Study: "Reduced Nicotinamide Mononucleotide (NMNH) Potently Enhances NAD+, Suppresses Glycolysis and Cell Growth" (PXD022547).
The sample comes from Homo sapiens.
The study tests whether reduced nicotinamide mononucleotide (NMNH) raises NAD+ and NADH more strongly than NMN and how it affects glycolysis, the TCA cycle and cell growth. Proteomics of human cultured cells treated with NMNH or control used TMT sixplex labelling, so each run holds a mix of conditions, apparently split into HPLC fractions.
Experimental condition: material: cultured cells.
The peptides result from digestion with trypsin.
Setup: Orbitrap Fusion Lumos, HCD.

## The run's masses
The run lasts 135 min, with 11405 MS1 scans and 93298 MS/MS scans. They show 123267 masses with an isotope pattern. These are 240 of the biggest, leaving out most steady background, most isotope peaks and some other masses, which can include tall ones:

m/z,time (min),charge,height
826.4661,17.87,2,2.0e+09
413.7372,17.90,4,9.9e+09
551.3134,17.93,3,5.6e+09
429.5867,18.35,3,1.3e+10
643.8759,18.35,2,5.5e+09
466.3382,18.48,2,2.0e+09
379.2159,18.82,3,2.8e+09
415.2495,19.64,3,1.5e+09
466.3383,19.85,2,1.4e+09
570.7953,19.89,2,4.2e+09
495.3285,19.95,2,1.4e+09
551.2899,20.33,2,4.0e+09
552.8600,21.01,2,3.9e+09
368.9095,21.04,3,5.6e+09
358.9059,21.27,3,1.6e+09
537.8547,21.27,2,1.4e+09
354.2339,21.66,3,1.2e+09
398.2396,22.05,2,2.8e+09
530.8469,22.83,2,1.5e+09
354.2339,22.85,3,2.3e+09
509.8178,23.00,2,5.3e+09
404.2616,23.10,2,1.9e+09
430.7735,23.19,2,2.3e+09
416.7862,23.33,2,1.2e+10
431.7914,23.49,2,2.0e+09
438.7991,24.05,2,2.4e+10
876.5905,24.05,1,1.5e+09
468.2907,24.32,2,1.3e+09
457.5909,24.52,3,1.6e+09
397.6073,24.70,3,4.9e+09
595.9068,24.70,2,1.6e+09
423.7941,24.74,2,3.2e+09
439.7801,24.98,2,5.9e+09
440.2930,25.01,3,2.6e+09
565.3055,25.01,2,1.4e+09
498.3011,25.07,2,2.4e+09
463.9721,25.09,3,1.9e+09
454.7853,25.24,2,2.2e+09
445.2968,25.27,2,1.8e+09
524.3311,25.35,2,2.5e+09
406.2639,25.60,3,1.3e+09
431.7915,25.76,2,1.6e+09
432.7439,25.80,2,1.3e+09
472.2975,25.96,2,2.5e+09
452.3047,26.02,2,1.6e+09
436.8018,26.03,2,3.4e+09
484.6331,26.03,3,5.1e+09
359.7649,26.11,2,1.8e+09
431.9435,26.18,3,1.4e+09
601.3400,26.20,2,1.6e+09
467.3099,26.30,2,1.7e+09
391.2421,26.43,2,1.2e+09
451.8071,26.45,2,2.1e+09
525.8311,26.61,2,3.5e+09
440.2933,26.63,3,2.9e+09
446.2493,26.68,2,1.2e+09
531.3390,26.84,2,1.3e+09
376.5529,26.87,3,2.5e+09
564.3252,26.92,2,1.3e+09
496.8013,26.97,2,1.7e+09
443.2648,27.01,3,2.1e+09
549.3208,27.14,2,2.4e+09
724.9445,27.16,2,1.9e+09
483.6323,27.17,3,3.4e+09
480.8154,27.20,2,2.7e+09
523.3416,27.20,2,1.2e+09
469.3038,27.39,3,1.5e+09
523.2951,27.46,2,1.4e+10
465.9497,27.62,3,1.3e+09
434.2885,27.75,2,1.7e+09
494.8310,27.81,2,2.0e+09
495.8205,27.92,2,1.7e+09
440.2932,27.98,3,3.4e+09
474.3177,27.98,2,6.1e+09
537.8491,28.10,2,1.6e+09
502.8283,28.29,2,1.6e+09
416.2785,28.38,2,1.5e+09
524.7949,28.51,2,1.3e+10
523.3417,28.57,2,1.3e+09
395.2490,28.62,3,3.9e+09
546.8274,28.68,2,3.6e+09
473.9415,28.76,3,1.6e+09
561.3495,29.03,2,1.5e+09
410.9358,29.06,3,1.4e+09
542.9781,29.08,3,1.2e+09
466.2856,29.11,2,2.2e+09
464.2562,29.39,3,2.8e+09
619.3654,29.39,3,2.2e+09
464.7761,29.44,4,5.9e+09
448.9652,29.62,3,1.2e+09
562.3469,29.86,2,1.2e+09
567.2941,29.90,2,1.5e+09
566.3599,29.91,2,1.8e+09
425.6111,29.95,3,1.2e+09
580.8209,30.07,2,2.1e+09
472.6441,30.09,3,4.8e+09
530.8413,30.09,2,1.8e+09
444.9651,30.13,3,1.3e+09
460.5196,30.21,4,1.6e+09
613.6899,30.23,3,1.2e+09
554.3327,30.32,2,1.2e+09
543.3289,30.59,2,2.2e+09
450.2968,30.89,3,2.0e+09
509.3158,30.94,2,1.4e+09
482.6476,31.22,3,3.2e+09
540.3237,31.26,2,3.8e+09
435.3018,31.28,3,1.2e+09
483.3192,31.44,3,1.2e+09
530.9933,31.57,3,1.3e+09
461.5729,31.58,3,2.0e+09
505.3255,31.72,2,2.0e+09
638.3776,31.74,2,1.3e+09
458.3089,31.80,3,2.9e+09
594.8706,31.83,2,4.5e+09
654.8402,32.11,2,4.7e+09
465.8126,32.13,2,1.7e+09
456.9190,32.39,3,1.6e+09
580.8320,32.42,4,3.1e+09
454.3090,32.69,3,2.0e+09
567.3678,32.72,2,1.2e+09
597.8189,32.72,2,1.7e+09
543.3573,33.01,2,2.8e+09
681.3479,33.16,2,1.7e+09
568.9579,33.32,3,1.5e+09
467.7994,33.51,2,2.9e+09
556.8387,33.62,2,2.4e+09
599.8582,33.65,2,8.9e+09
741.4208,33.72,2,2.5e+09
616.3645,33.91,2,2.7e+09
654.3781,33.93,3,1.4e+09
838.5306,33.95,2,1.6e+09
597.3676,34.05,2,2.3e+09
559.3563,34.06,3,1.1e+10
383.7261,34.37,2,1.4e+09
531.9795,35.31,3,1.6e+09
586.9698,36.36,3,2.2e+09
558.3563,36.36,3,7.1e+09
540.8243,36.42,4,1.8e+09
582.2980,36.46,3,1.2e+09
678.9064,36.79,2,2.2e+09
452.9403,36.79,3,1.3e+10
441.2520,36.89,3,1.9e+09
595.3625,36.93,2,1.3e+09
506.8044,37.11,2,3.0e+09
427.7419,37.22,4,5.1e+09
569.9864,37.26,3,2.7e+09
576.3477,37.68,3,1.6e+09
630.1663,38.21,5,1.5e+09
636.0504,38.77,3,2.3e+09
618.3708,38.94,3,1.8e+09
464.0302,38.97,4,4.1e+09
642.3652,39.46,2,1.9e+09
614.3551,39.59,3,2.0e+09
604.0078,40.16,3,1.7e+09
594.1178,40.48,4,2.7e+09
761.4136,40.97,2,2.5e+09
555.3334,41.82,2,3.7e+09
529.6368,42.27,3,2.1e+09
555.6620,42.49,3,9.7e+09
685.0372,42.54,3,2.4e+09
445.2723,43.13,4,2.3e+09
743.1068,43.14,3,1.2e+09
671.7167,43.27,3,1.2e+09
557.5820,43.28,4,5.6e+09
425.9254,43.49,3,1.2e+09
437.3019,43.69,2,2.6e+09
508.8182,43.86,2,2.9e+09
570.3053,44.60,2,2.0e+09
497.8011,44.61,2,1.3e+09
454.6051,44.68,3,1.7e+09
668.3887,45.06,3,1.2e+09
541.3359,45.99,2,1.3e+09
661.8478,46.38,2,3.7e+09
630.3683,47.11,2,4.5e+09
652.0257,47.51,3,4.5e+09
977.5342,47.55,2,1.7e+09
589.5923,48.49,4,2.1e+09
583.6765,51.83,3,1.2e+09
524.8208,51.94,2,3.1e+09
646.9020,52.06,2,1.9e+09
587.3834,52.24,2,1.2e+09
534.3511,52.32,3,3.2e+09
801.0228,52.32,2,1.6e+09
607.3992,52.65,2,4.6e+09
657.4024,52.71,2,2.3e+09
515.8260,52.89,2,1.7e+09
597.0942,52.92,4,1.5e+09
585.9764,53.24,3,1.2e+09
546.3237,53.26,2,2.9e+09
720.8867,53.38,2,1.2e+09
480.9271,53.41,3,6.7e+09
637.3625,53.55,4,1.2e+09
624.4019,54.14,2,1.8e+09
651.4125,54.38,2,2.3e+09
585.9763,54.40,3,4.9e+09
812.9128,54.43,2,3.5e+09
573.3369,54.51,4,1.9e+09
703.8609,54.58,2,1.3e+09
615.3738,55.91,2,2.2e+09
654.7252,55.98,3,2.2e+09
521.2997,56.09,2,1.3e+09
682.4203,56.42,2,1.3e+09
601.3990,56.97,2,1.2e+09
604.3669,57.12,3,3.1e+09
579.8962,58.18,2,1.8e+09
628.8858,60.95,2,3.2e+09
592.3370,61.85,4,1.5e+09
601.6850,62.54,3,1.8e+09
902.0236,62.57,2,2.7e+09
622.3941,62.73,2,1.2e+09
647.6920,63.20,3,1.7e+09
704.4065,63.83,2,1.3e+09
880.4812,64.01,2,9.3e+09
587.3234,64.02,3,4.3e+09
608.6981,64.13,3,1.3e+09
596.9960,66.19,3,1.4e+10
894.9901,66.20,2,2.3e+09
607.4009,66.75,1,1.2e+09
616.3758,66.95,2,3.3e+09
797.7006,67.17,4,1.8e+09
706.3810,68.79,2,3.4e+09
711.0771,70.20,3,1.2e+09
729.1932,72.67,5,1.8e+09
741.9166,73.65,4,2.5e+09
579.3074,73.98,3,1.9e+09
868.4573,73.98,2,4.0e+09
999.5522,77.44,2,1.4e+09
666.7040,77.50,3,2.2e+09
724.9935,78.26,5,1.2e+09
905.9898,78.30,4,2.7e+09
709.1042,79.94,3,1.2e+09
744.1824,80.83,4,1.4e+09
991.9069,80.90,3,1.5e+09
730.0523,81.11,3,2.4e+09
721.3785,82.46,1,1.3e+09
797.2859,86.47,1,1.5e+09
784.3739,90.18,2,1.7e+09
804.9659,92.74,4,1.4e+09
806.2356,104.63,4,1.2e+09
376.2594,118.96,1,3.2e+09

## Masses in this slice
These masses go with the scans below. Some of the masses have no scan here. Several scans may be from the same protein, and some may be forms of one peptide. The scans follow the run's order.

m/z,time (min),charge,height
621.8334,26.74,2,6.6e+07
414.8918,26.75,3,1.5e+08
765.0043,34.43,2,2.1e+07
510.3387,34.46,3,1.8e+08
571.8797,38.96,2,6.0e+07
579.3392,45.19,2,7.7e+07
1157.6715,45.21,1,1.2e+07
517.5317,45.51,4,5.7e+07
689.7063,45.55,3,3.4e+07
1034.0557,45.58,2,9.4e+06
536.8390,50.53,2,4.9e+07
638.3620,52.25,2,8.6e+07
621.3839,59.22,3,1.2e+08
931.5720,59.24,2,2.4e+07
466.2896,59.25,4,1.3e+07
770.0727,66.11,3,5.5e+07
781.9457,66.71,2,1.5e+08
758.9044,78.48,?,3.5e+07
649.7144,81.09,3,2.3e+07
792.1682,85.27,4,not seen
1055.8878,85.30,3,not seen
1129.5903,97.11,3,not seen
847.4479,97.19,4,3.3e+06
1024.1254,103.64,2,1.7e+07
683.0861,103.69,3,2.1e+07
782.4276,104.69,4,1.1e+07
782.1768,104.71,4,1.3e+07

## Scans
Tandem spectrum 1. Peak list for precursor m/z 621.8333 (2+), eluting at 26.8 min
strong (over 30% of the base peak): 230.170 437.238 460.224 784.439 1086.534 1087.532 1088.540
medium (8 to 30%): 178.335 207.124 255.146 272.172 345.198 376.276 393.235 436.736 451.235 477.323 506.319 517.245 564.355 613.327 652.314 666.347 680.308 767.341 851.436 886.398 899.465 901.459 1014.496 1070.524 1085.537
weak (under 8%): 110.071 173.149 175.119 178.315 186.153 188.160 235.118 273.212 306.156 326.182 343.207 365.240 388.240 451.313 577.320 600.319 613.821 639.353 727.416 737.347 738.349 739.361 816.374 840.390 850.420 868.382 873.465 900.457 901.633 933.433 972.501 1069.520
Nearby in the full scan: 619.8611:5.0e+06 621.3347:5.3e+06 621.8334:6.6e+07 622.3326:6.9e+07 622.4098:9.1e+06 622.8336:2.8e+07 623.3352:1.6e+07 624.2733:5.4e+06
Identified fragments: 230.170 (tag ion); 666.347 (b(3)); 393.235 (b(1)); 255.146 (y(2)-NH3); 613.327 (p-NH3^2+); 506.319 (b(2)); 272.172 (y(2)); 577.320 (y(5)); 365.240 (a(1)); 175.119 (y(1)); 900.457 (b(5)); 110.071 (immonium H); 343.207 (y(3)); 737.347 (y(6)); 326.182 (y(3)-NH3)
Peptide: (+229.16)-YIC(+57.02)PHAPR - 90%
Protein: Acyl-protein thioesterase 2 (LYPLA2, O95372)

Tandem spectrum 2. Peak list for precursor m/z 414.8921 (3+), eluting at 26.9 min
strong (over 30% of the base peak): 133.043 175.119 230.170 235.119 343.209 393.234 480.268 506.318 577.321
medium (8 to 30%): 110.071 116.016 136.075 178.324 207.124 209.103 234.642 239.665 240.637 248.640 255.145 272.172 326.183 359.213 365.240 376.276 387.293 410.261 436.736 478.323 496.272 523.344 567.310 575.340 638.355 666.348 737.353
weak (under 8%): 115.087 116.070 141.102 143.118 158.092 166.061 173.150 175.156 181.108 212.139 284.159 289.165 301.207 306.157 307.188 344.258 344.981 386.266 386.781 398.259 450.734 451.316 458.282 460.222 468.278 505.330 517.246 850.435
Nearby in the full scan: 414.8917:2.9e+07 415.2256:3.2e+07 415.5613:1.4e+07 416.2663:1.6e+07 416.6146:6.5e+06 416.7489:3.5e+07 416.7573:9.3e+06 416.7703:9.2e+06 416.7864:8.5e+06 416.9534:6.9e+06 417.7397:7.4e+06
Same neutral mass as scan 1, at another charge and at about the same time. Shared peaks include scan 1's b(1), b(2), b(3), y(1), y(2), y(3), y(5) and y(6).
Identified fragments: 393.234 (b(1)); 230.170 (tag ion); 506.318 (b(2)); 343.209 (y(3)); 175.119 (y(1)); 480.268 (y(4)); 577.321 (y(5)); 133.043 (immonium C(cam)); 235.119 (int PH); 272.172 (y(2)); 110.071 (immonium H); 365.240 (a(1)); 666.348 (b(3)); 255.145 (y(2)-NH3); 478.323 (a(2)); 207.124 (int PH-CO); 136.075 (immonium Y); 209.103 (int HA); 240.637 (y(4)^2+); 638.355 (a(3)); 326.183 (y(3)-NH3); 737.353 (y(6)); 306.157 (int PHA); 181.108 (int HA-CO); 158.092 (y(1)-NH3); 289.165 (y(5)^2+); 850.435 (y(7)); 450.734 (b(5)^2+)
Peptide: (+229.16)-YIC(+57.02)PHAPR - 99%
Protein: Acyl-protein thioesterase 2 (LYPLA2, O95372)

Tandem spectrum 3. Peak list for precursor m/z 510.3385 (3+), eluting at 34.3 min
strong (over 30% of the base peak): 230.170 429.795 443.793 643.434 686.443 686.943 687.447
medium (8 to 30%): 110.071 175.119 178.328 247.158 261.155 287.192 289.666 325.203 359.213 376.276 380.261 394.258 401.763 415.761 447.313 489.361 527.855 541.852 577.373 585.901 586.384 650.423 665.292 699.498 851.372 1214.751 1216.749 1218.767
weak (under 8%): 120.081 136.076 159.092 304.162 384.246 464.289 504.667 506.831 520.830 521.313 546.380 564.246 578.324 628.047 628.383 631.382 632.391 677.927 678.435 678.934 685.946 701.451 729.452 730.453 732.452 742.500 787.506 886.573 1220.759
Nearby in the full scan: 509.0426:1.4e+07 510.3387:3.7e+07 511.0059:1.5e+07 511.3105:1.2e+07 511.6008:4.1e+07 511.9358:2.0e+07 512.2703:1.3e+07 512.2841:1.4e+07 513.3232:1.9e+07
Identified fragments: 643.434 (y(4)); 230.170 (tag ion); 443.793 (b(4)^2+); 394.258 (b(3)^2+); 376.276 (y(1)); 447.313 (y(2)); 541.852 (b(6)^2+); 585.901 (y(7)^2+); 577.373 (b(7)^2+); 359.213 (b(1)); 787.506 (b(3)); 742.500 (y(5)); 886.573 (b(4)); 546.380 (y(3)); 504.667 (p-NH3^3+)
Peptide: (+229.16)-EAK(+229.16)VPVAK(+229.16) - 99%
Protein: BSD domain-containing protein 1 (BSDC1, Q9NW68)

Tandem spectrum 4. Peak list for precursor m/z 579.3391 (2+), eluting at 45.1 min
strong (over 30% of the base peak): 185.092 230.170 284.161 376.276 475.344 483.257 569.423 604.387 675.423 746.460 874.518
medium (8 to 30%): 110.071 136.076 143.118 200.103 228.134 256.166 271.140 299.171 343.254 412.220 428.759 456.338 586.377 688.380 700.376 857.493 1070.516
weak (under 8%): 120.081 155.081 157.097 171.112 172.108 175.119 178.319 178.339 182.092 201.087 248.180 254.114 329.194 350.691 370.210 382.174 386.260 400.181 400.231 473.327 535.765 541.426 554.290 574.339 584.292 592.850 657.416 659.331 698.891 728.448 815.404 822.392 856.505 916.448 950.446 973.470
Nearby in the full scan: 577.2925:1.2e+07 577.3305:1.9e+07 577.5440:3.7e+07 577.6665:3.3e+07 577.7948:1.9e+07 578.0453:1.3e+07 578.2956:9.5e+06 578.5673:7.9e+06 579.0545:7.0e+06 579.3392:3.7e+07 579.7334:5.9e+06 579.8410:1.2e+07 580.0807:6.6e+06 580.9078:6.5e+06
Identified fragments: 376.276 (y(1)); 675.423 (y(4)); 746.460 (y(5)); 475.344 (y(2)); 284.161 (b(3)); 604.387 (y(3)); 874.518 (y(6)); 185.092 (b(2)); 230.170 (tag ion); 483.257 (b(5)); 256.166 (a(3)); 228.134 (int VQ); 857.493 (y(6)-NH3); 412.220 (b(4)); 428.759 (y(6)-H2O^2+); 299.171 (int AVQ); 143.118 (int AV-CO); 586.377 (y(3)-H2O); 200.103 (int QA); 271.140 (int QAA); 856.505 (y(6)-H2O); 157.097 (a(2)); 171.112 (int AV); 172.108 (int QA-CO); 201.087 (int AE); 554.290 (b(6)); 400.181 (int QAAE); 370.210 (int AVQA); 657.416 (y(4)-H2O); 728.448 (y(5)-H2O)
Peptide: (+42.01)-AAVQAAEVK(+229.16) - 99%
Protein: Lysine--tRNA ligase (KARS1, Q15046)
Probable second peptide in the scan: (+229.16)-AVSSNVGAYMQPGAR/3 at m/z 579.64, with 175.119 (y(1)); 400.231 (y(4)); 574.339 (b(4)); 659.331 (y(6)); 688.380 (b(5)); 822.392 (y(7)); 950.446 (y(9))

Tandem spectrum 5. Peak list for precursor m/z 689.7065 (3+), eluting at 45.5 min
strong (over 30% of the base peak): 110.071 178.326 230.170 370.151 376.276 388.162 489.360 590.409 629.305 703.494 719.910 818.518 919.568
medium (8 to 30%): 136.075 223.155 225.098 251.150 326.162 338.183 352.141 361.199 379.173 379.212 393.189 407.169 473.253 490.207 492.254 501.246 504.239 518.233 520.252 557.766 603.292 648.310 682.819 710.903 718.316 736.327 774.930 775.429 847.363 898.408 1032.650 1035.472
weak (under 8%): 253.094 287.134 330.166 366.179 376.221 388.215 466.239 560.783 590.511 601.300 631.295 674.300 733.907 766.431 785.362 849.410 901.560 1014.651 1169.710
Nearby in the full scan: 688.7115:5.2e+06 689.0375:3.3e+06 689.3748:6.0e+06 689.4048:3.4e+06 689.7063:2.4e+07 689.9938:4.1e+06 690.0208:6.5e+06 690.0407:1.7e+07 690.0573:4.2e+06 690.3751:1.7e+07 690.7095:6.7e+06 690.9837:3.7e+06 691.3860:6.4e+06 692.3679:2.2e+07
Identified fragments: 110.071 (immonium H); 590.409 (y(3)); 919.568 (y(6)); 376.276 (y(1)); 388.162 (b(3)); 703.494 (y(4)); 489.360 (y(2)); 818.518 (y(5)); 370.151 (b(3)-H2O); 719.910 (y(11)^2+); 230.170 (tag ion); 629.305 (b(5)); 251.150 (int HL); 898.408 (b(8)); 501.246 (b(4)); 223.155 (int HL-CO); 1032.650 (y(7)); 407.169 (int PGDH); 225.098 (int SH); 518.233 (b(9)^2+); 775.429 (y(12)-NH3^2+); 682.819 (b(12)^2+); 520.252 (int PGDHL); 774.930 (y(12)-H2O^2+); 136.075 (immonium Y); 473.253 (a(4)); 710.903 (y(11)-H2O^2+); 338.183 (int SHL); 379.212 (int HLQ); 1035.472 (b(9)); 1169.710 (y(8)); 330.166 (int LTD); 253.094 (int DH); 901.560 (y(6)-H2O); 466.239 (int SHLQ); 366.179 (int DHL); 674.300 (b(12)-NH3^2+)
Peptide: YSHLQPGDHLTDITLK(+229.16) - 99%
Protein: Lysine--tRNA ligase (KARS1, Q15046)

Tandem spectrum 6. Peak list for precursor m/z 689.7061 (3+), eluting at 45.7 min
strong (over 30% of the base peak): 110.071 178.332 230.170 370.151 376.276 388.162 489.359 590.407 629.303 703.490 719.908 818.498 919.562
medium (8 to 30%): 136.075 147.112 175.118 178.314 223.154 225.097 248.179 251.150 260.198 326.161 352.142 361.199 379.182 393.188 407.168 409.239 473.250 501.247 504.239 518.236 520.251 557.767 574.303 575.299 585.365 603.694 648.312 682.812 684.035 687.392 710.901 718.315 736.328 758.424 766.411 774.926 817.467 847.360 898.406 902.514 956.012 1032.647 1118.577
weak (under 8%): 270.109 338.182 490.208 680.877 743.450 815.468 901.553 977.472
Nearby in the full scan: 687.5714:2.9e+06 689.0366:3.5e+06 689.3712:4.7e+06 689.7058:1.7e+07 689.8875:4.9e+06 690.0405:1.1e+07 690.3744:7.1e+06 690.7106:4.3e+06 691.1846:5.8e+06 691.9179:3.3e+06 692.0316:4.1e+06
The same precursor as scan 5 and at about the same time. Recurring here: scan 5's b(12)^2+, y(1), y(2), y(3), y(4), y(6), y(7) and y(11)^2+.
Identified fragments: 919.562 (y(6)); 110.071 (immonium H); 590.407 (y(3)); 376.276 (y(1)); 703.490 (y(4)); 388.162 (b(3)); 489.359 (y(2)); 230.170 (tag ion); 629.303 (b(5)); 370.151 (b(3)-H2O); 719.908 (y(11)^2+); 251.150 (int HL); 501.247 (b(4)); 898.406 (b(8)); 774.926 (y(12)-H2O^2+); 225.097 (int SH); 1032.647 (y(7)); 223.154 (int HL-CO); 520.251 (int PGDHL); 710.901 (y(11)-H2O^2+); 473.250 (a(4)); 136.075 (immonium Y); 682.812 (b(12)^2+); 407.168 (int PGDH); 684.035 (p-NH3^3+); 518.236 (b(9)^2+); 338.182 (int SHL); 270.109 (int PGD); 901.553 (y(6)-H2O)
Peptide: YSHLQPGDHLTDITLK(+229.16) - 99%
Protein: Lysine--tRNA ligase (KARS1, Q15046)

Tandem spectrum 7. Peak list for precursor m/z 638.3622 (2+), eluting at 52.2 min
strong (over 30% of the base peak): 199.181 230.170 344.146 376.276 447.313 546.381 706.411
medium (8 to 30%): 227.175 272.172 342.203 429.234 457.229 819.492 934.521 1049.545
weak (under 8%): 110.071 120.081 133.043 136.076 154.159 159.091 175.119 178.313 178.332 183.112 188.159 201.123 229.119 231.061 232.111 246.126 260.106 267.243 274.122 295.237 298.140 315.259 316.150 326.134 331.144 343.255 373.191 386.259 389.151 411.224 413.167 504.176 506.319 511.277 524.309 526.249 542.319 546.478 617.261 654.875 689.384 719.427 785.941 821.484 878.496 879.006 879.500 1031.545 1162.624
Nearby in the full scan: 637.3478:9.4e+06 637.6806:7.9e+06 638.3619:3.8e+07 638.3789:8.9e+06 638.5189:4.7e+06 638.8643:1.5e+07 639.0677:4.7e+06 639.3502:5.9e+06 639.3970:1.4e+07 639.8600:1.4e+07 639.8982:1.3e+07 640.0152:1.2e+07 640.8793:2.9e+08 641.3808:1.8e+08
Identified fragments: 706.411 (y(4)); 447.313 (y(2)); 546.381 (y(3)); 376.276 (y(1)); 199.181 (a(2)); 344.146 (int LDD); 230.170 (tag ion); 1049.545 (y(7)); 457.229 (b(4)); 227.175 (b(2)); 819.492 (y(5)); 934.521 (y(6)); 342.203 (b(3)); 429.234 (a(4)); 201.123 (int LD-CO); 232.111 (int C(+57.02)V-CO); 274.122 (int IC(+57.02)); 229.119 (int LD); 231.061 (int DD); 504.176 (int DDIC(+57.02)); 260.106 (int C(+57.02)V); 246.126 (int IC(+57.02)-CO); 133.043 (immonium C(cam)); 689.384 (y(4)-NH3); 373.191 (int IC(+57.02)V); 389.151 (int DIC(+57.02)); 331.144 (int C(+57.02)VA); 1031.545 (y(7)-H2O); 1162.624 (y(8))
Peptide: ILDDIC(+57.02)VAK(+229.16) - 99%
Protein: Lysine--tRNA ligase (KARS1, Q15046)

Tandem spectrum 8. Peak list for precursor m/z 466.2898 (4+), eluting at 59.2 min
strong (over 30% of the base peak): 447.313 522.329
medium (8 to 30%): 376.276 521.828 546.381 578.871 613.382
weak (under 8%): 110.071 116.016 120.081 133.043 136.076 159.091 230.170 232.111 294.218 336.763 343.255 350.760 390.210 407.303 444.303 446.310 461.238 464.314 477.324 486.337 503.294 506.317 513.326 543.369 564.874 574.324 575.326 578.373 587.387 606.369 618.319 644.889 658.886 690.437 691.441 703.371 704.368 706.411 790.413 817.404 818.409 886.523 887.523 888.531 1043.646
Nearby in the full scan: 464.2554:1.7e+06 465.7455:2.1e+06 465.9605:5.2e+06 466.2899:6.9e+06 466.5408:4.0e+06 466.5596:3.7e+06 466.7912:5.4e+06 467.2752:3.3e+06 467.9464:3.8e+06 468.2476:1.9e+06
Against scan 7, this peptide measures about 586.42 Da heavier. Shared peaks include scan 7's y(1), y(2), y(3) and y(4). Shifted by that mass: that scan's b(4) to 1043.646 (b(5) here).
Identified fragments: 522.329 (b(5)^2+); 447.313 (y(2)); 376.276 (y(1)); 578.871 (b(6)^2+); 546.381 (y(3)); 230.170 (tag ion); 133.043 (immonium C(cam)); 658.886 (b(7)^2+); 407.303 (b(3)^2+); 706.411 (y(4)); 350.760 (b(2)^2+); 1043.646 (b(5)); 294.218 (b(1)^2+); 513.326 (b(5)-H2O^2+)
Peptide: (+229.16)-K(+229.16)ILDDIC(+57.02)VAK(+229.16) - 99%
Protein: Lysine--tRNA ligase (KARS1, Q15046)

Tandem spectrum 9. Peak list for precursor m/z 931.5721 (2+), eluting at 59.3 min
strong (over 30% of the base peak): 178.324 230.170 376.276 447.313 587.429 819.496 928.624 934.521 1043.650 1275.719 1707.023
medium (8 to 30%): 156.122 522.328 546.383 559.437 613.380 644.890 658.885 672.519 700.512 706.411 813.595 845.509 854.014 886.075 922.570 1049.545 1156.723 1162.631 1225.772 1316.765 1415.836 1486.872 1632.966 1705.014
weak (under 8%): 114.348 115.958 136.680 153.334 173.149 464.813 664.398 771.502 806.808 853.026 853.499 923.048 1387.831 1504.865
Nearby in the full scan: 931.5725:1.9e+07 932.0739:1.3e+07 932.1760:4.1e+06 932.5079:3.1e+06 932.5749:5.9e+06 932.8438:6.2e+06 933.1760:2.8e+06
Same neutral mass as scan 8, at another charge and at about the same time. Shared peaks include that scan's b(5), b(5)^2+, b(7)^2+, y(1), y(2), y(3) and y(4).
Identified fragments: 1043.650 (b(5)); 230.170 (tag ion); 928.624 (b(4)); 587.429 (b(1)); 819.496 (y(5)); 376.276 (y(1)); 447.313 (y(2)); 934.521 (y(6)); 1275.719 (y(9)); 922.570 (p-H2O^2+); 700.512 (b(2)); 1162.631 (y(8)); 1415.836 (b(8)); 658.885 (b(7)^2+); 706.411 (y(4)); 522.328 (b(5)^2+); 1316.765 (b(7)); 813.595 (b(3)); 1486.872 (b(9)); 559.437 (a(1)); 1156.723 (b(6)); 546.383 (y(3)); 672.519 (a(2)); 1049.545 (y(7)); 1387.831 (a(8))
Peptide: (+229.16)-K(+229.16)ILDDIC(+57.02)VAK(+229.16) - 99%
Protein: Lysine--tRNA ligase (KARS1, Q15046)

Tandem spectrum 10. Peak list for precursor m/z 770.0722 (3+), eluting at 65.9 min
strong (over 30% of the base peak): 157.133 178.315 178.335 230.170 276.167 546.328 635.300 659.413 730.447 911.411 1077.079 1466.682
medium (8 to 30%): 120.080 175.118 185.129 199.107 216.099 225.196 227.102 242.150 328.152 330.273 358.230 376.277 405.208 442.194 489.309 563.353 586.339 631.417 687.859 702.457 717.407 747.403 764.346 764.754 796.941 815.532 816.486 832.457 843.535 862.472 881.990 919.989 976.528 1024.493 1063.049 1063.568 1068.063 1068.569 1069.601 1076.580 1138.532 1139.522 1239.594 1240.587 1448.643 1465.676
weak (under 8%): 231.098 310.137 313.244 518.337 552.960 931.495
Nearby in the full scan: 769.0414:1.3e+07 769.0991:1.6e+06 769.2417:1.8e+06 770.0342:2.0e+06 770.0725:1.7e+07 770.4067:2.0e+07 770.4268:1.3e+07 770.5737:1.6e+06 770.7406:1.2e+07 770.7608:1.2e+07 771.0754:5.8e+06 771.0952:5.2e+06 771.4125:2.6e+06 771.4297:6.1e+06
Identified fragments: 230.170 (tag ion); 911.411 (y(7)); 546.328 (int GMK(+229.16)); 157.133 (a(2)); 659.413 (int LGMK(+229.16)); 730.447 (b(5)); 635.300 (y(5)); 276.167 (y(2)); 1466.682 (y(12) M+1); 764.346 (y(6)); 1465.676 (y(12)); 843.535 (b(6)); 175.118 (y(1)); 1024.493 (y(8)); 815.532 (a(6)); 120.080 (immonium F); 702.457 (a(5)); 1240.587 (y(10) M+1); 328.152 (int PET); 1239.594 (y(10)); 185.129 (b(2)); 1138.532 (y(9)); 405.208 (y(3)); 1448.643 (y(12)-NH3); 242.150 (b(3)); 442.194 (int PETN)
Peptide: ALGMK(+229.16)LPETNLFETEETR - 99%
Protein: Lysine--tRNA ligase (KARS1, Q15046)

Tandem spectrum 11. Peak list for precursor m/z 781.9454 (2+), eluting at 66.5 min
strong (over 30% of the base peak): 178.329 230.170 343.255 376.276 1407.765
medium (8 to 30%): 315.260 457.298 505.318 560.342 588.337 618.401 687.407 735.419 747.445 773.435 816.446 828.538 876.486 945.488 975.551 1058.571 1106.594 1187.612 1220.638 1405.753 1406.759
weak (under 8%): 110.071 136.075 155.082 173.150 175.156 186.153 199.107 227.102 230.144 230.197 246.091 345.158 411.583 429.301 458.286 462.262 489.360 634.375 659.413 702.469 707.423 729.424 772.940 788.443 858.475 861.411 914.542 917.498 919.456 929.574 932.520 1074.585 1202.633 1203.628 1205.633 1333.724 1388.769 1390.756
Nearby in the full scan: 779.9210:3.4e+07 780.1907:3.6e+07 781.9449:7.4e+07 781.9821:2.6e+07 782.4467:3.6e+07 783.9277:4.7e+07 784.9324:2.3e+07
Identified fragments: 230.170 (tag ion); 376.276 (y(1)); 343.255 (b(1)); 588.337 (b(3)); 457.298 (b(2)); 945.488 (b(6)); 315.260 (a(1)); 1220.638 (y(8)); 687.407 (b(4)); 816.446 (b(5)); 876.486 (y(5)); 618.401 (y(3)); 975.551 (y(6)); 1187.612 (b(8)); 505.318 (y(2)); 1058.571 (b(7)); 747.445 (y(4)); 560.342 (a(3)); 773.435 (p-NH3^2+); 1106.594 (y(7)); 659.413 (a(4)); 917.498 (a(6)); 772.940 (p-H2O^2+); 858.475 (y(5)-H2O); 429.301 (a(2)); 1203.628 (y(8)-H2O M+1); 345.158 (int NMV); 1202.633 (y(8)-H2O); 246.091 (int NM)
Peptide: (+229.16)-INMVEELEK(+229.16) - 99%
Protein: Lysine--tRNA ligase (KARS1, Q15046)

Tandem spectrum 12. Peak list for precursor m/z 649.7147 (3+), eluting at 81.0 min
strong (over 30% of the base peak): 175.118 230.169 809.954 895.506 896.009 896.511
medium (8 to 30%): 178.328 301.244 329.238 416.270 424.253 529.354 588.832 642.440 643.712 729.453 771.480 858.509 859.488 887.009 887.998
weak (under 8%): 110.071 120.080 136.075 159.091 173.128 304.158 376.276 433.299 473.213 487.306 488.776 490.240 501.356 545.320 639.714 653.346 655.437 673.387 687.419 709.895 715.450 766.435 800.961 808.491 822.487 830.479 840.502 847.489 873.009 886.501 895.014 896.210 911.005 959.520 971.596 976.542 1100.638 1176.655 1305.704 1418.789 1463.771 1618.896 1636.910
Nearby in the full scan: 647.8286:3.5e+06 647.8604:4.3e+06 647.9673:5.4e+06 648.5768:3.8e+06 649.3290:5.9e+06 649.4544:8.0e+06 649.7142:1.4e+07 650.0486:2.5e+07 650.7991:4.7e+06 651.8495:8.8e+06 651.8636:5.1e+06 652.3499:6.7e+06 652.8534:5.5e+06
Identified fragments: 230.169 (tag ion); 809.954 (y(11)^2+); 175.118 (y(1)); 887.009 (b(11)^2+); 588.832 (y(7)^2+); 424.253 (y(4)^2+); 729.453 (b(9)^2+); 529.354 (b(3)); 771.480 (b(5)); 642.440 (b(4)); 329.238 (b(1)); 643.712 (p-H2O^3+); 416.270 (b(2)); 858.509 (b(6)); 301.244 (a(1)); 822.487 (b(10)^2+); 1100.638 (b(8)); 766.435 (y(10)^2+); 709.895 (y(9)^2+); 840.502 (b(6)-H2O); 830.479 (y(4)-NH3); 1305.704 (y(8)); 1176.655 (y(7)); 959.520 (y(5)-NH3); 159.091 (immonium W); 501.356 (a(3)); 1418.789 (y(9)); 976.542 (y(5)); 847.489 (y(4)); 971.596 (b(7)); 473.213 (y(3)-NH3); 653.346 (y(8)^2+); 490.240 (y(3)); 673.387 (int EK(+229.16)W); 488.776 (y(5)^2+); 487.306 (int EK(+229.16)); 687.419 (int SLEK(+229.16)); 1618.896 (y(11)); 304.158 (y(2)); 545.320 (y(6)^2+)
Peptide: (+229.16)-VSILESLEK(+229.16)WER - 99%
Protein: cAMP-dependent protein kinase type I-beta regulatory subunit (PRKAR1B, P31321)

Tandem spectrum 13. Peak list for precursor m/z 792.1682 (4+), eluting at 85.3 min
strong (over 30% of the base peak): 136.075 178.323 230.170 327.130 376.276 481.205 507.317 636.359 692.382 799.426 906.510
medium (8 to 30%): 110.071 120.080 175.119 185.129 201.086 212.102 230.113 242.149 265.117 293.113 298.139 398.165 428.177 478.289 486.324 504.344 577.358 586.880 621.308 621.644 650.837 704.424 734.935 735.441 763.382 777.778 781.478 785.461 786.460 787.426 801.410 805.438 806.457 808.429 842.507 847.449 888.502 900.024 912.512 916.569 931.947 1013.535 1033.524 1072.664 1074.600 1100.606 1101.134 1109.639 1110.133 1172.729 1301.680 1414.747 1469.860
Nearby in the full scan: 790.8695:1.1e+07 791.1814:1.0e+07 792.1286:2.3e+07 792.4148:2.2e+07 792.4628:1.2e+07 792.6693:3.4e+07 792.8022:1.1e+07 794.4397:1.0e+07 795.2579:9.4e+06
Identified fragments: 507.317 (y(2)); 799.426 (y(4)); 376.276 (y(1)); 636.359 (y(3)); 230.170 (tag ion); 136.075 (immonium Y); 327.130 (int PND); 1100.606 (b(7)); 1013.535 (y(6)); 787.426 (int QK(+229.16)WD); 398.165 (int PNDA); 912.512 (y(5)); 781.478 (b(5)-H2O); 650.837 (b(9)^2+); 1033.524 (y(16)^2+); 428.177 (int TPND); 201.086 (b(2))
Peptide: EAIQK(+229.16)WDEALQLTPNDATLYEMK(+229.16) - 90%
Protein: Tetratricopeptide repeat protein 33 (TTC33, Q6PID6)

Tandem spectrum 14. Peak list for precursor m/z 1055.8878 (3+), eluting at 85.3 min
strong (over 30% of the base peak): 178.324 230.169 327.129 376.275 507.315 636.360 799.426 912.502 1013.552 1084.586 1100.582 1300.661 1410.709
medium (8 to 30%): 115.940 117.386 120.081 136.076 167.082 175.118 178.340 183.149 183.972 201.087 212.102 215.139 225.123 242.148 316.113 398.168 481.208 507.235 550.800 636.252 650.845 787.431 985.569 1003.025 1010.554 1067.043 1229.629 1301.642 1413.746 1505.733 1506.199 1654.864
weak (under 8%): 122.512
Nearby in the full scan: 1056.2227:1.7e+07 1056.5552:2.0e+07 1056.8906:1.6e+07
Same neutral mass as scan 13, in a different charge state and at about the same time. The peaks in common include scan 13's b(7), b(9)^2+, y(1), y(2), y(3), y(4), y(5) and y(6).
Identified fragments: 799.426 (y(4)); 1410.709 (y(10)); 230.169 (tag ion); 507.315 (y(2)); 912.502 (y(5)); 636.360 (y(3)); 376.275 (y(1)); 1300.661 (b(9)); 1100.582 (b(7)); 327.129 (int PND); 1013.552 (y(6)); 1084.586 (y(7)); 1413.746 (b(10)); 398.168 (int PNDA); 650.845 (b(9)^2+); 787.431 (int QK(+229.16)WD); 985.569 (b(6)); 136.076 (immonium Y); 316.113 (int DEA); 1229.629 (b(8)); 242.148 (int IQ); 212.102 (int PN); 550.800 (b(7)^2+); 201.087 (b(2)); 215.139 (int LT)
Peptide: EAIQK(+229.16)WDEALQLTPNDATLYEMK(+229.16) - 99%
Protein: Tetratricopeptide repeat protein 33 (TTC33, Q6PID6)

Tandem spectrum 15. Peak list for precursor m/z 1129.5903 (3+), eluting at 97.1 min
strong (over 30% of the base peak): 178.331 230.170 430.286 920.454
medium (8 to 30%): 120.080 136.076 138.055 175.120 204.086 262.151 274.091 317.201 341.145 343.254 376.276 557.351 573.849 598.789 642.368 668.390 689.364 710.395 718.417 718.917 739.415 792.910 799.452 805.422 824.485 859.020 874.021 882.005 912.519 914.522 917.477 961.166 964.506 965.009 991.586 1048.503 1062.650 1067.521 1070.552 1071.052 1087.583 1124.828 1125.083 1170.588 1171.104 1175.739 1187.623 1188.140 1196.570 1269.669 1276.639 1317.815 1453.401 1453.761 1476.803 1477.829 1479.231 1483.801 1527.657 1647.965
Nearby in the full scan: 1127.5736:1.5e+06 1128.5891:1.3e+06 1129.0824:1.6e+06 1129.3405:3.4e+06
Identified fragments: 230.170 (tag ion); 430.286 (b(2)); 920.454 (b(6)); 1477.829 (y(9)); 1062.650 (y(5)); 376.276 (y(1)); 120.080 (immonium F); 1087.583 (y(16)-NH3^2+); 1196.570 (b(8)); 317.201 (b(1)); 824.485 (y(11)^2+); 1527.657 (b(11)); 1067.521 (b(7)); 1317.815 (y(8)); 642.368 (b(4)); 136.076 (immonium Y); 739.415 (y(9)^2+); 805.422 (b(5)); 1647.965 (y(11)); 1175.739 (y(6)); 874.021 (y(12)^2+); 1479.231 (y(22)^2+)
Peptide: (+229.16)-SIPDYDFESDEIVAVC(+57.02)AAIAEK(+229.16)EK(+229.16) - 99%
Protein: Tetratricopeptide repeat protein 33 (TTC33, Q6PID6)

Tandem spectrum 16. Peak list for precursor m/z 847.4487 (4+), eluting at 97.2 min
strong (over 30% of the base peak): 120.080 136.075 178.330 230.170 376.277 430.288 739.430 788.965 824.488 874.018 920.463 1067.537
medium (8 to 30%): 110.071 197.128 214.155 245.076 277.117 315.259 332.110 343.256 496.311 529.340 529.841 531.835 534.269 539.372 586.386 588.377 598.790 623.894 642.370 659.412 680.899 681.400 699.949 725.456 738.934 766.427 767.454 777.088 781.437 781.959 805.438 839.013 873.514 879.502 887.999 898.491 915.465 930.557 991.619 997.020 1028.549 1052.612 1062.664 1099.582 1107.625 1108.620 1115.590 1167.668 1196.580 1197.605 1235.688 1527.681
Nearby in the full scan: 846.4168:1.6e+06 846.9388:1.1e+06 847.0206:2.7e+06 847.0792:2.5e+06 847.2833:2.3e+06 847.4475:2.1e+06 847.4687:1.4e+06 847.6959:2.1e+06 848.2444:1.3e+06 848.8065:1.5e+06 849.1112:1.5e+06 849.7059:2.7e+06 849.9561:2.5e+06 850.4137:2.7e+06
Same neutral mass as scan 15, in a different charge state and at about the same time. Shared peaks include scan 15's b(7), b(8), b(11), y(1), y(5), y(9)^2+, y(11)^2+ and y(12)^2+.
Identified fragments: 920.463 (b(6)); 874.018 (y(12)^2+); 824.488 (y(11)^2+); 739.430 (y(9)^2+); 120.080 (immonium F); 788.965 (y(10)^2+); 230.170 (tag ion); 430.288 (b(2)); 376.277 (y(1)); 1067.537 (b(7)); 136.075 (immonium Y); 1196.580 (b(8)); 642.370 (b(4)); 930.557 (y(13)^2+); 623.894 (y(7)^2+); 531.835 (y(5)^2+); 1062.664 (y(5)); 659.412 (y(8)^2+); 805.438 (b(5)); 1527.681 (b(11)); 277.117 (int FE); 332.110 (int ESD); 588.377 (y(6)^2+); 245.076 (int DE); 991.619 (y(4)); 496.311 (y(4)^2+)
Peptide: (+229.16)-SIPDYDFESDEIVAVC(+57.02)AAIAEK(+229.16)EK(+229.16) - 99%
Protein: Tetratricopeptide repeat protein 33 (TTC33, Q6PID6)

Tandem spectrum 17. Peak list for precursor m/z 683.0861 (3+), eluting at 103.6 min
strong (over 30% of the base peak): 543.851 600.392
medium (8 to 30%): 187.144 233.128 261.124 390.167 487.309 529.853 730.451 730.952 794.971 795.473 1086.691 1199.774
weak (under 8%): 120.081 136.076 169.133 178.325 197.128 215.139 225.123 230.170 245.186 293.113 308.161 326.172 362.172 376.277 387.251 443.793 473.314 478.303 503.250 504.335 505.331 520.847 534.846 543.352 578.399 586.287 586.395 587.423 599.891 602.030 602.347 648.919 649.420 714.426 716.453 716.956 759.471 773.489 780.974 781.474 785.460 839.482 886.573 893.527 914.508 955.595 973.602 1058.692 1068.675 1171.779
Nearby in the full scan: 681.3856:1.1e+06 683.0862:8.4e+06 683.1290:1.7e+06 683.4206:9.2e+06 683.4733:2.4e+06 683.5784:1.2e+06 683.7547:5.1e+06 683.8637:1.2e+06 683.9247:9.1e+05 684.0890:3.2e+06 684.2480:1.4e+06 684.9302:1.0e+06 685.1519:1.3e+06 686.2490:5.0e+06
Identified fragments: 600.392 (b(7)^2+); 543.851 (b(6)^2+); 487.309 (b(5)^2+); 390.167 (int PYE); 795.473 (b(10)^2+ M+1); 1199.774 (b(7)); 794.971 (b(10)^2+); 233.128 (int PY-CO); 1086.691 (b(6)); 730.952 (b(9)^2+ M+1); 261.124 (int PY); 730.451 (b(9)^2+); 187.144 (int IT-CO); 973.602 (b(5)); 197.128 (int IT-H2O); 215.139 (int IT); 649.420 (b(8)^2+ M+1); 245.186 (y(2)); 648.919 (b(8)^2+); 534.846 (b(6)-H2O^2+); 478.303 (b(5)-H2O^2+); 230.170 (tag ion); 893.527 (b(12)-NH3^2+); 136.076 (immonium Y); 293.113 (int YE); 503.250 (int IPYE); 443.793 (b(4)^2+); 1058.692 (a(6)); 387.251 (b(3)^2+); 886.573 (b(4)); 1171.779 (a(7)); 773.489 (b(3)); 1068.675 (b(6)-H2O); 955.595 (b(5)-H2O); 587.423 (b(1))
Peptide: (+229.16)-K(+229.16)GELSIIPYEITLL - 99%
Protein: Lysine--tRNA ligase (KARS1, Q15046)

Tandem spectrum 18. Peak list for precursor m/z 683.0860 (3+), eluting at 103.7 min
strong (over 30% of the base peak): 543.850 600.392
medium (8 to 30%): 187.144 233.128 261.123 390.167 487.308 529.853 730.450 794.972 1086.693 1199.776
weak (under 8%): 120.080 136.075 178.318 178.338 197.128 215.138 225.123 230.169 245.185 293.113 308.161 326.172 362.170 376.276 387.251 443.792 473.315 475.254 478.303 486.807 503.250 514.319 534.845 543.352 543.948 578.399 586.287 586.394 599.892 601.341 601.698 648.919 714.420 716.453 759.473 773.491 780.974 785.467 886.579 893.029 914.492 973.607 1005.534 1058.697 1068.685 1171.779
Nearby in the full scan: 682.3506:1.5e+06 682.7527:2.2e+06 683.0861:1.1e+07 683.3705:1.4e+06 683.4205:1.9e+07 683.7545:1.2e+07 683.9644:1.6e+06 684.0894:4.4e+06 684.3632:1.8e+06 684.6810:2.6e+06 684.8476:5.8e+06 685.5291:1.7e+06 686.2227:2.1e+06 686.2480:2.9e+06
The same precursor as scan 17 and at about the same time. Recurring here: that scan's b(6), b(6)^2+, b(7), b(7)^2+, b(8)^2+, b(9)^2+, b(10)^2+ and y(2).
Identified fragments: 600.392 (b(7)^2+); 543.850 (b(6)^2+); 794.972 (b(10)^2+); 487.308 (b(5)^2+); 1199.776 (b(7)); 390.167 (int PYE); 1086.693 (b(6)); 730.450 (b(9)^2+); 233.128 (int PY-CO); 261.123 (int PY); 187.144 (int IT-CO); 648.919 (b(8)^2+); 215.138 (int IT); 973.607 (b(5)); 197.128 (int IT-H2O); 534.845 (b(6)-H2O^2+); 245.185 (y(2)); 1058.697 (a(6)); 893.029 (b(12)-H2O^2+); 503.250 (int IPYE); 443.792 (b(4)^2+); 230.169 (tag ion); 478.303 (b(5)-H2O^2+); 293.113 (int YE); 387.251 (b(3)^2+); 136.075 (immonium Y); 1068.685 (b(6)-H2O); 773.491 (b(3)); 1171.779 (a(7)); 886.579 (b(4))
Peptide: (+229.16)-K(+229.16)GELSIIPYEITLL - 99%
Protein: Lysine--tRNA ligase (KARS1, Q15046)

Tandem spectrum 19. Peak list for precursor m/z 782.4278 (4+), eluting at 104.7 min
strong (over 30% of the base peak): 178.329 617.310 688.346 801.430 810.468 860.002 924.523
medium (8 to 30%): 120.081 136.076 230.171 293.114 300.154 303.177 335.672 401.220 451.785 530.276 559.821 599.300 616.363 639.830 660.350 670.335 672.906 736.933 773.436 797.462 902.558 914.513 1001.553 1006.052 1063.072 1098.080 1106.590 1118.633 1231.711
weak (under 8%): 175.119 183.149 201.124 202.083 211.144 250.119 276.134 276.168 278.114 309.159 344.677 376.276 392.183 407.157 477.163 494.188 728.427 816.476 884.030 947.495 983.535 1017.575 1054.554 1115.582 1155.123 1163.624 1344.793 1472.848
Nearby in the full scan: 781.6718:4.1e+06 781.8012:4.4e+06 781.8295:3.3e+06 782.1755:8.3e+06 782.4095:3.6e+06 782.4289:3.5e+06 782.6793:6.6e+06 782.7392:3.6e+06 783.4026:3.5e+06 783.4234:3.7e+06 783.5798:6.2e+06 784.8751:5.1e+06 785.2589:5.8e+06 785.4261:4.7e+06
Identified fragments: 688.346 (b(5)); 801.430 (b(6)); 810.468 (y(11)^2+); 860.002 (y(12)^2+); 617.310 (b(4)); 924.523 (y(13)^2+); 1106.590 (y(16)^2+); 451.785 (y(5)^2+); 914.513 (b(7)); 1006.052 (y(14)^2+); 902.558 (y(5)); 736.933 (y(10)^2+); 136.076 (immonium Y); 303.177 (y(2)); 1118.633 (y(7)); 599.300 (b(4)-H2O); 1231.711 (y(8)); 672.906 (y(9)^2+); 230.171 (tag ion); 120.081 (immonium F); 1063.072 (y(15)^2+); 660.350 (a(5)); 616.363 (y(8)^2+); 670.335 (b(5)-H2O); 530.276 (b(3)); 773.436 (a(6)); 1098.080 (y(16)-NH3^2+); 559.821 (y(7)^2+); 1001.553 (b(8)); 293.114 (int YE); 1344.793 (y(9)); 175.119 (y(1)); 202.083 (int NS); 1115.582 (b(9)); 276.134 (int FQ); 983.535 (b(8)-H2O); 201.124 (int LS); 278.114 (int NY); 250.119 (int NY-CO); 1054.554 (y(15)-NH3^2+); 1017.575 (y(6)); 1472.848 (y(10)); 407.157 (int NYE); 392.183 (int YEV); 494.188 (int SNYE); 728.427 (y(10)-NH3^2+)
Peptide: (+229.16)-DANSALLSNYEVFQLLTDLK(+229.16)EQR picked at isotope +1 - 99%
Protein: DNA-directed RNA polymerase III subunit RPC9 (CRCP, O75575)

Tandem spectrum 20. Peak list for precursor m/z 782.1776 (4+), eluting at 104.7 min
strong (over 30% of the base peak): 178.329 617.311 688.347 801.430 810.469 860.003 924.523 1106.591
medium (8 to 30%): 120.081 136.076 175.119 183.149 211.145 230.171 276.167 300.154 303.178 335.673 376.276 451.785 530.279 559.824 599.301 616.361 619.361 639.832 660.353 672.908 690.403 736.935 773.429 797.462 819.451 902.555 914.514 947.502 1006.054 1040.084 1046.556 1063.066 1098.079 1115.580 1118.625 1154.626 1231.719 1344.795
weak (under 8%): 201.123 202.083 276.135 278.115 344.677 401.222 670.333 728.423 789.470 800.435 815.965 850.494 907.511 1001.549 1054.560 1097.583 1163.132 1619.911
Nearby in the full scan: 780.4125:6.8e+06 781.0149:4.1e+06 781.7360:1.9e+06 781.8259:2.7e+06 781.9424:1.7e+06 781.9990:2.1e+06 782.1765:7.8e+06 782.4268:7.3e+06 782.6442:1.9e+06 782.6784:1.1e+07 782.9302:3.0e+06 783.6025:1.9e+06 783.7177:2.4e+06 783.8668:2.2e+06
Identified fragments: 688.347 (b(5)); 801.430 (b(6)); 810.469 (y(11)^2+); 924.523 (y(13)^2+); 860.003 (y(12)^2+); 1106.591 (y(16)^2+); 617.311 (b(4)); 1006.054 (y(14)^2+); 914.514 (b(7)); 736.935 (y(10)^2+); 672.908 (y(9)^2+); 230.171 (tag ion); 120.081 (immonium F); 136.076 (immonium Y); 1098.079 (y(16)-NH3^2+); 902.555 (y(5)); 1231.719 (y(8)); 1118.625 (y(7)); 451.785 (y(5)^2+); 599.301 (b(4)-H2O); 660.353 (a(5)); 303.178 (y(2)); 1344.795 (y(9)); 1063.066 (y(15)^2+); 530.279 (b(3)); 616.361 (y(8)^2+); 175.119 (y(1)); 1154.626 (y(17)-NH3^2+); 1115.580 (b(9)); 559.824 (y(7)^2+); 728.423 (y(10)-NH3^2+); 789.470 (y(4)); 1163.132 (y(17)^2+); 276.135 (int FQ); 670.333 (b(5)-H2O); 202.083 (int NS); 1097.583 (b(9)-H2O); 201.123 (int LS); 1054.560 (y(15)-NH3^2+); 278.115 (int NY); 1619.911 (y(11)); 1001.549 (b(8))
Peptide: (+229.16)-DANSALLSNYEVFQLLTDLK(+229.16)EQR - 99%
Protein: DNA-directed RNA polymerase III subunit RPC9 (CRCP, O75575)

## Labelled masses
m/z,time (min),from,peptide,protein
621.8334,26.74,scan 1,(+229.16)-YIC(+57.02)PHAPR,LYPLA2
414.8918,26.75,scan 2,(+229.16)-YIC(+57.02)PHAPR,LYPLA2
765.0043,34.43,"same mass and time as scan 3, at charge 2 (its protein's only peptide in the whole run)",(+229.16)-EAK(+229.16)VPVAK(+229.16),BSDC1 (rests on one peptide)
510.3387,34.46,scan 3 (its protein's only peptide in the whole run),(+229.16)-EAK(+229.16)VPVAK(+229.16),BSDC1 (rests on one peptide)
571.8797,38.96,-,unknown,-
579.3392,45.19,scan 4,(+42.01)-AAVQAAEVK(+229.16),KARS1
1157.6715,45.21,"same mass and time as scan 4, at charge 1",(+42.01)-AAVQAAEVK(+229.16),KARS1
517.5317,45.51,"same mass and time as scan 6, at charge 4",YSHLQPGDHLTDITLK(+229.16),KARS1
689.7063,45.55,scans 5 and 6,YSHLQPGDHLTDITLK(+229.16),KARS1
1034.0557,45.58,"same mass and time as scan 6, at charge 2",YSHLQPGDHLTDITLK(+229.16),KARS1
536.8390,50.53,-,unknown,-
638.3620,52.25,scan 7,ILDDIC(+57.02)VAK(+229.16),KARS1
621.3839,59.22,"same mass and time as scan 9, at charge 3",(+229.16)-K(+229.16)ILDDIC(+57.02)VAK(+229.16),KARS1
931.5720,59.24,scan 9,(+229.16)-K(+229.16)ILDDIC(+57.02)VAK(+229.16),KARS1
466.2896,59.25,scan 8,(+229.16)-K(+229.16)ILDDIC(+57.02)VAK(+229.16),KARS1
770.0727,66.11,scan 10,ALGMK(+229.16)LPETNLFETEETR,KARS1
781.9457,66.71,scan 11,(+229.16)-INMVEELEK(+229.16),KARS1
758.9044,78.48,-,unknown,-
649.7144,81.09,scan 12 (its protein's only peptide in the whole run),(+229.16)-VSILESLEK(+229.16)WER,PRKAR1B (rests on one peptide)
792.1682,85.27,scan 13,EAIQK(+229.16)WDEALQLTPNDATLYEMK(+229.16),TTC33
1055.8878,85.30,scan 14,EAIQK(+229.16)WDEALQLTPNDATLYEMK(+229.16),TTC33
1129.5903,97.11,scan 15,(+229.16)-SIPDYDFESDEIVAVC(+57.02)AAIAEK(+229.16)EK(+229.16),TTC33
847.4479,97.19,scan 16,(+229.16)-SIPDYDFESDEIVAVC(+57.02)AAIAEK(+229.16)EK(+229.16),TTC33
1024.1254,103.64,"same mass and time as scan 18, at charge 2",(+229.16)-K(+229.16)GELSIIPYEITLL,KARS1
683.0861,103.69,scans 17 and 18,(+229.16)-K(+229.16)GELSIIPYEITLL,KARS1
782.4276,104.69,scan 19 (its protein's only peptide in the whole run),(+229.16)-DANSALLSNYEVFQLLTDLK(+229.16)EQR picked at isotope +1,CRCP (rests on one peptide)
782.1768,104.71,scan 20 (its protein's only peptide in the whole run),(+229.16)-DANSALLSNYEVFQLLTDLK(+229.16)EQR,CRCP (rests on one peptide)

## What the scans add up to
- Scans 4, 5, 6, 7, 8, 9, 10, 11, 17 and 18: 7 peptides of Lysine--tRNA ligase (KARS1, Q15046). These scans cover residues 2-10, 112-127, 193-206 and 394-430 of its 597 residues.
- Scans 13, 14, 15 and 16: 2 peptides of Tetratricopeptide repeat protein 33 (TTC33, Q6PID6). These scans cover residues 77-99 and 200-223 of its 262 residues.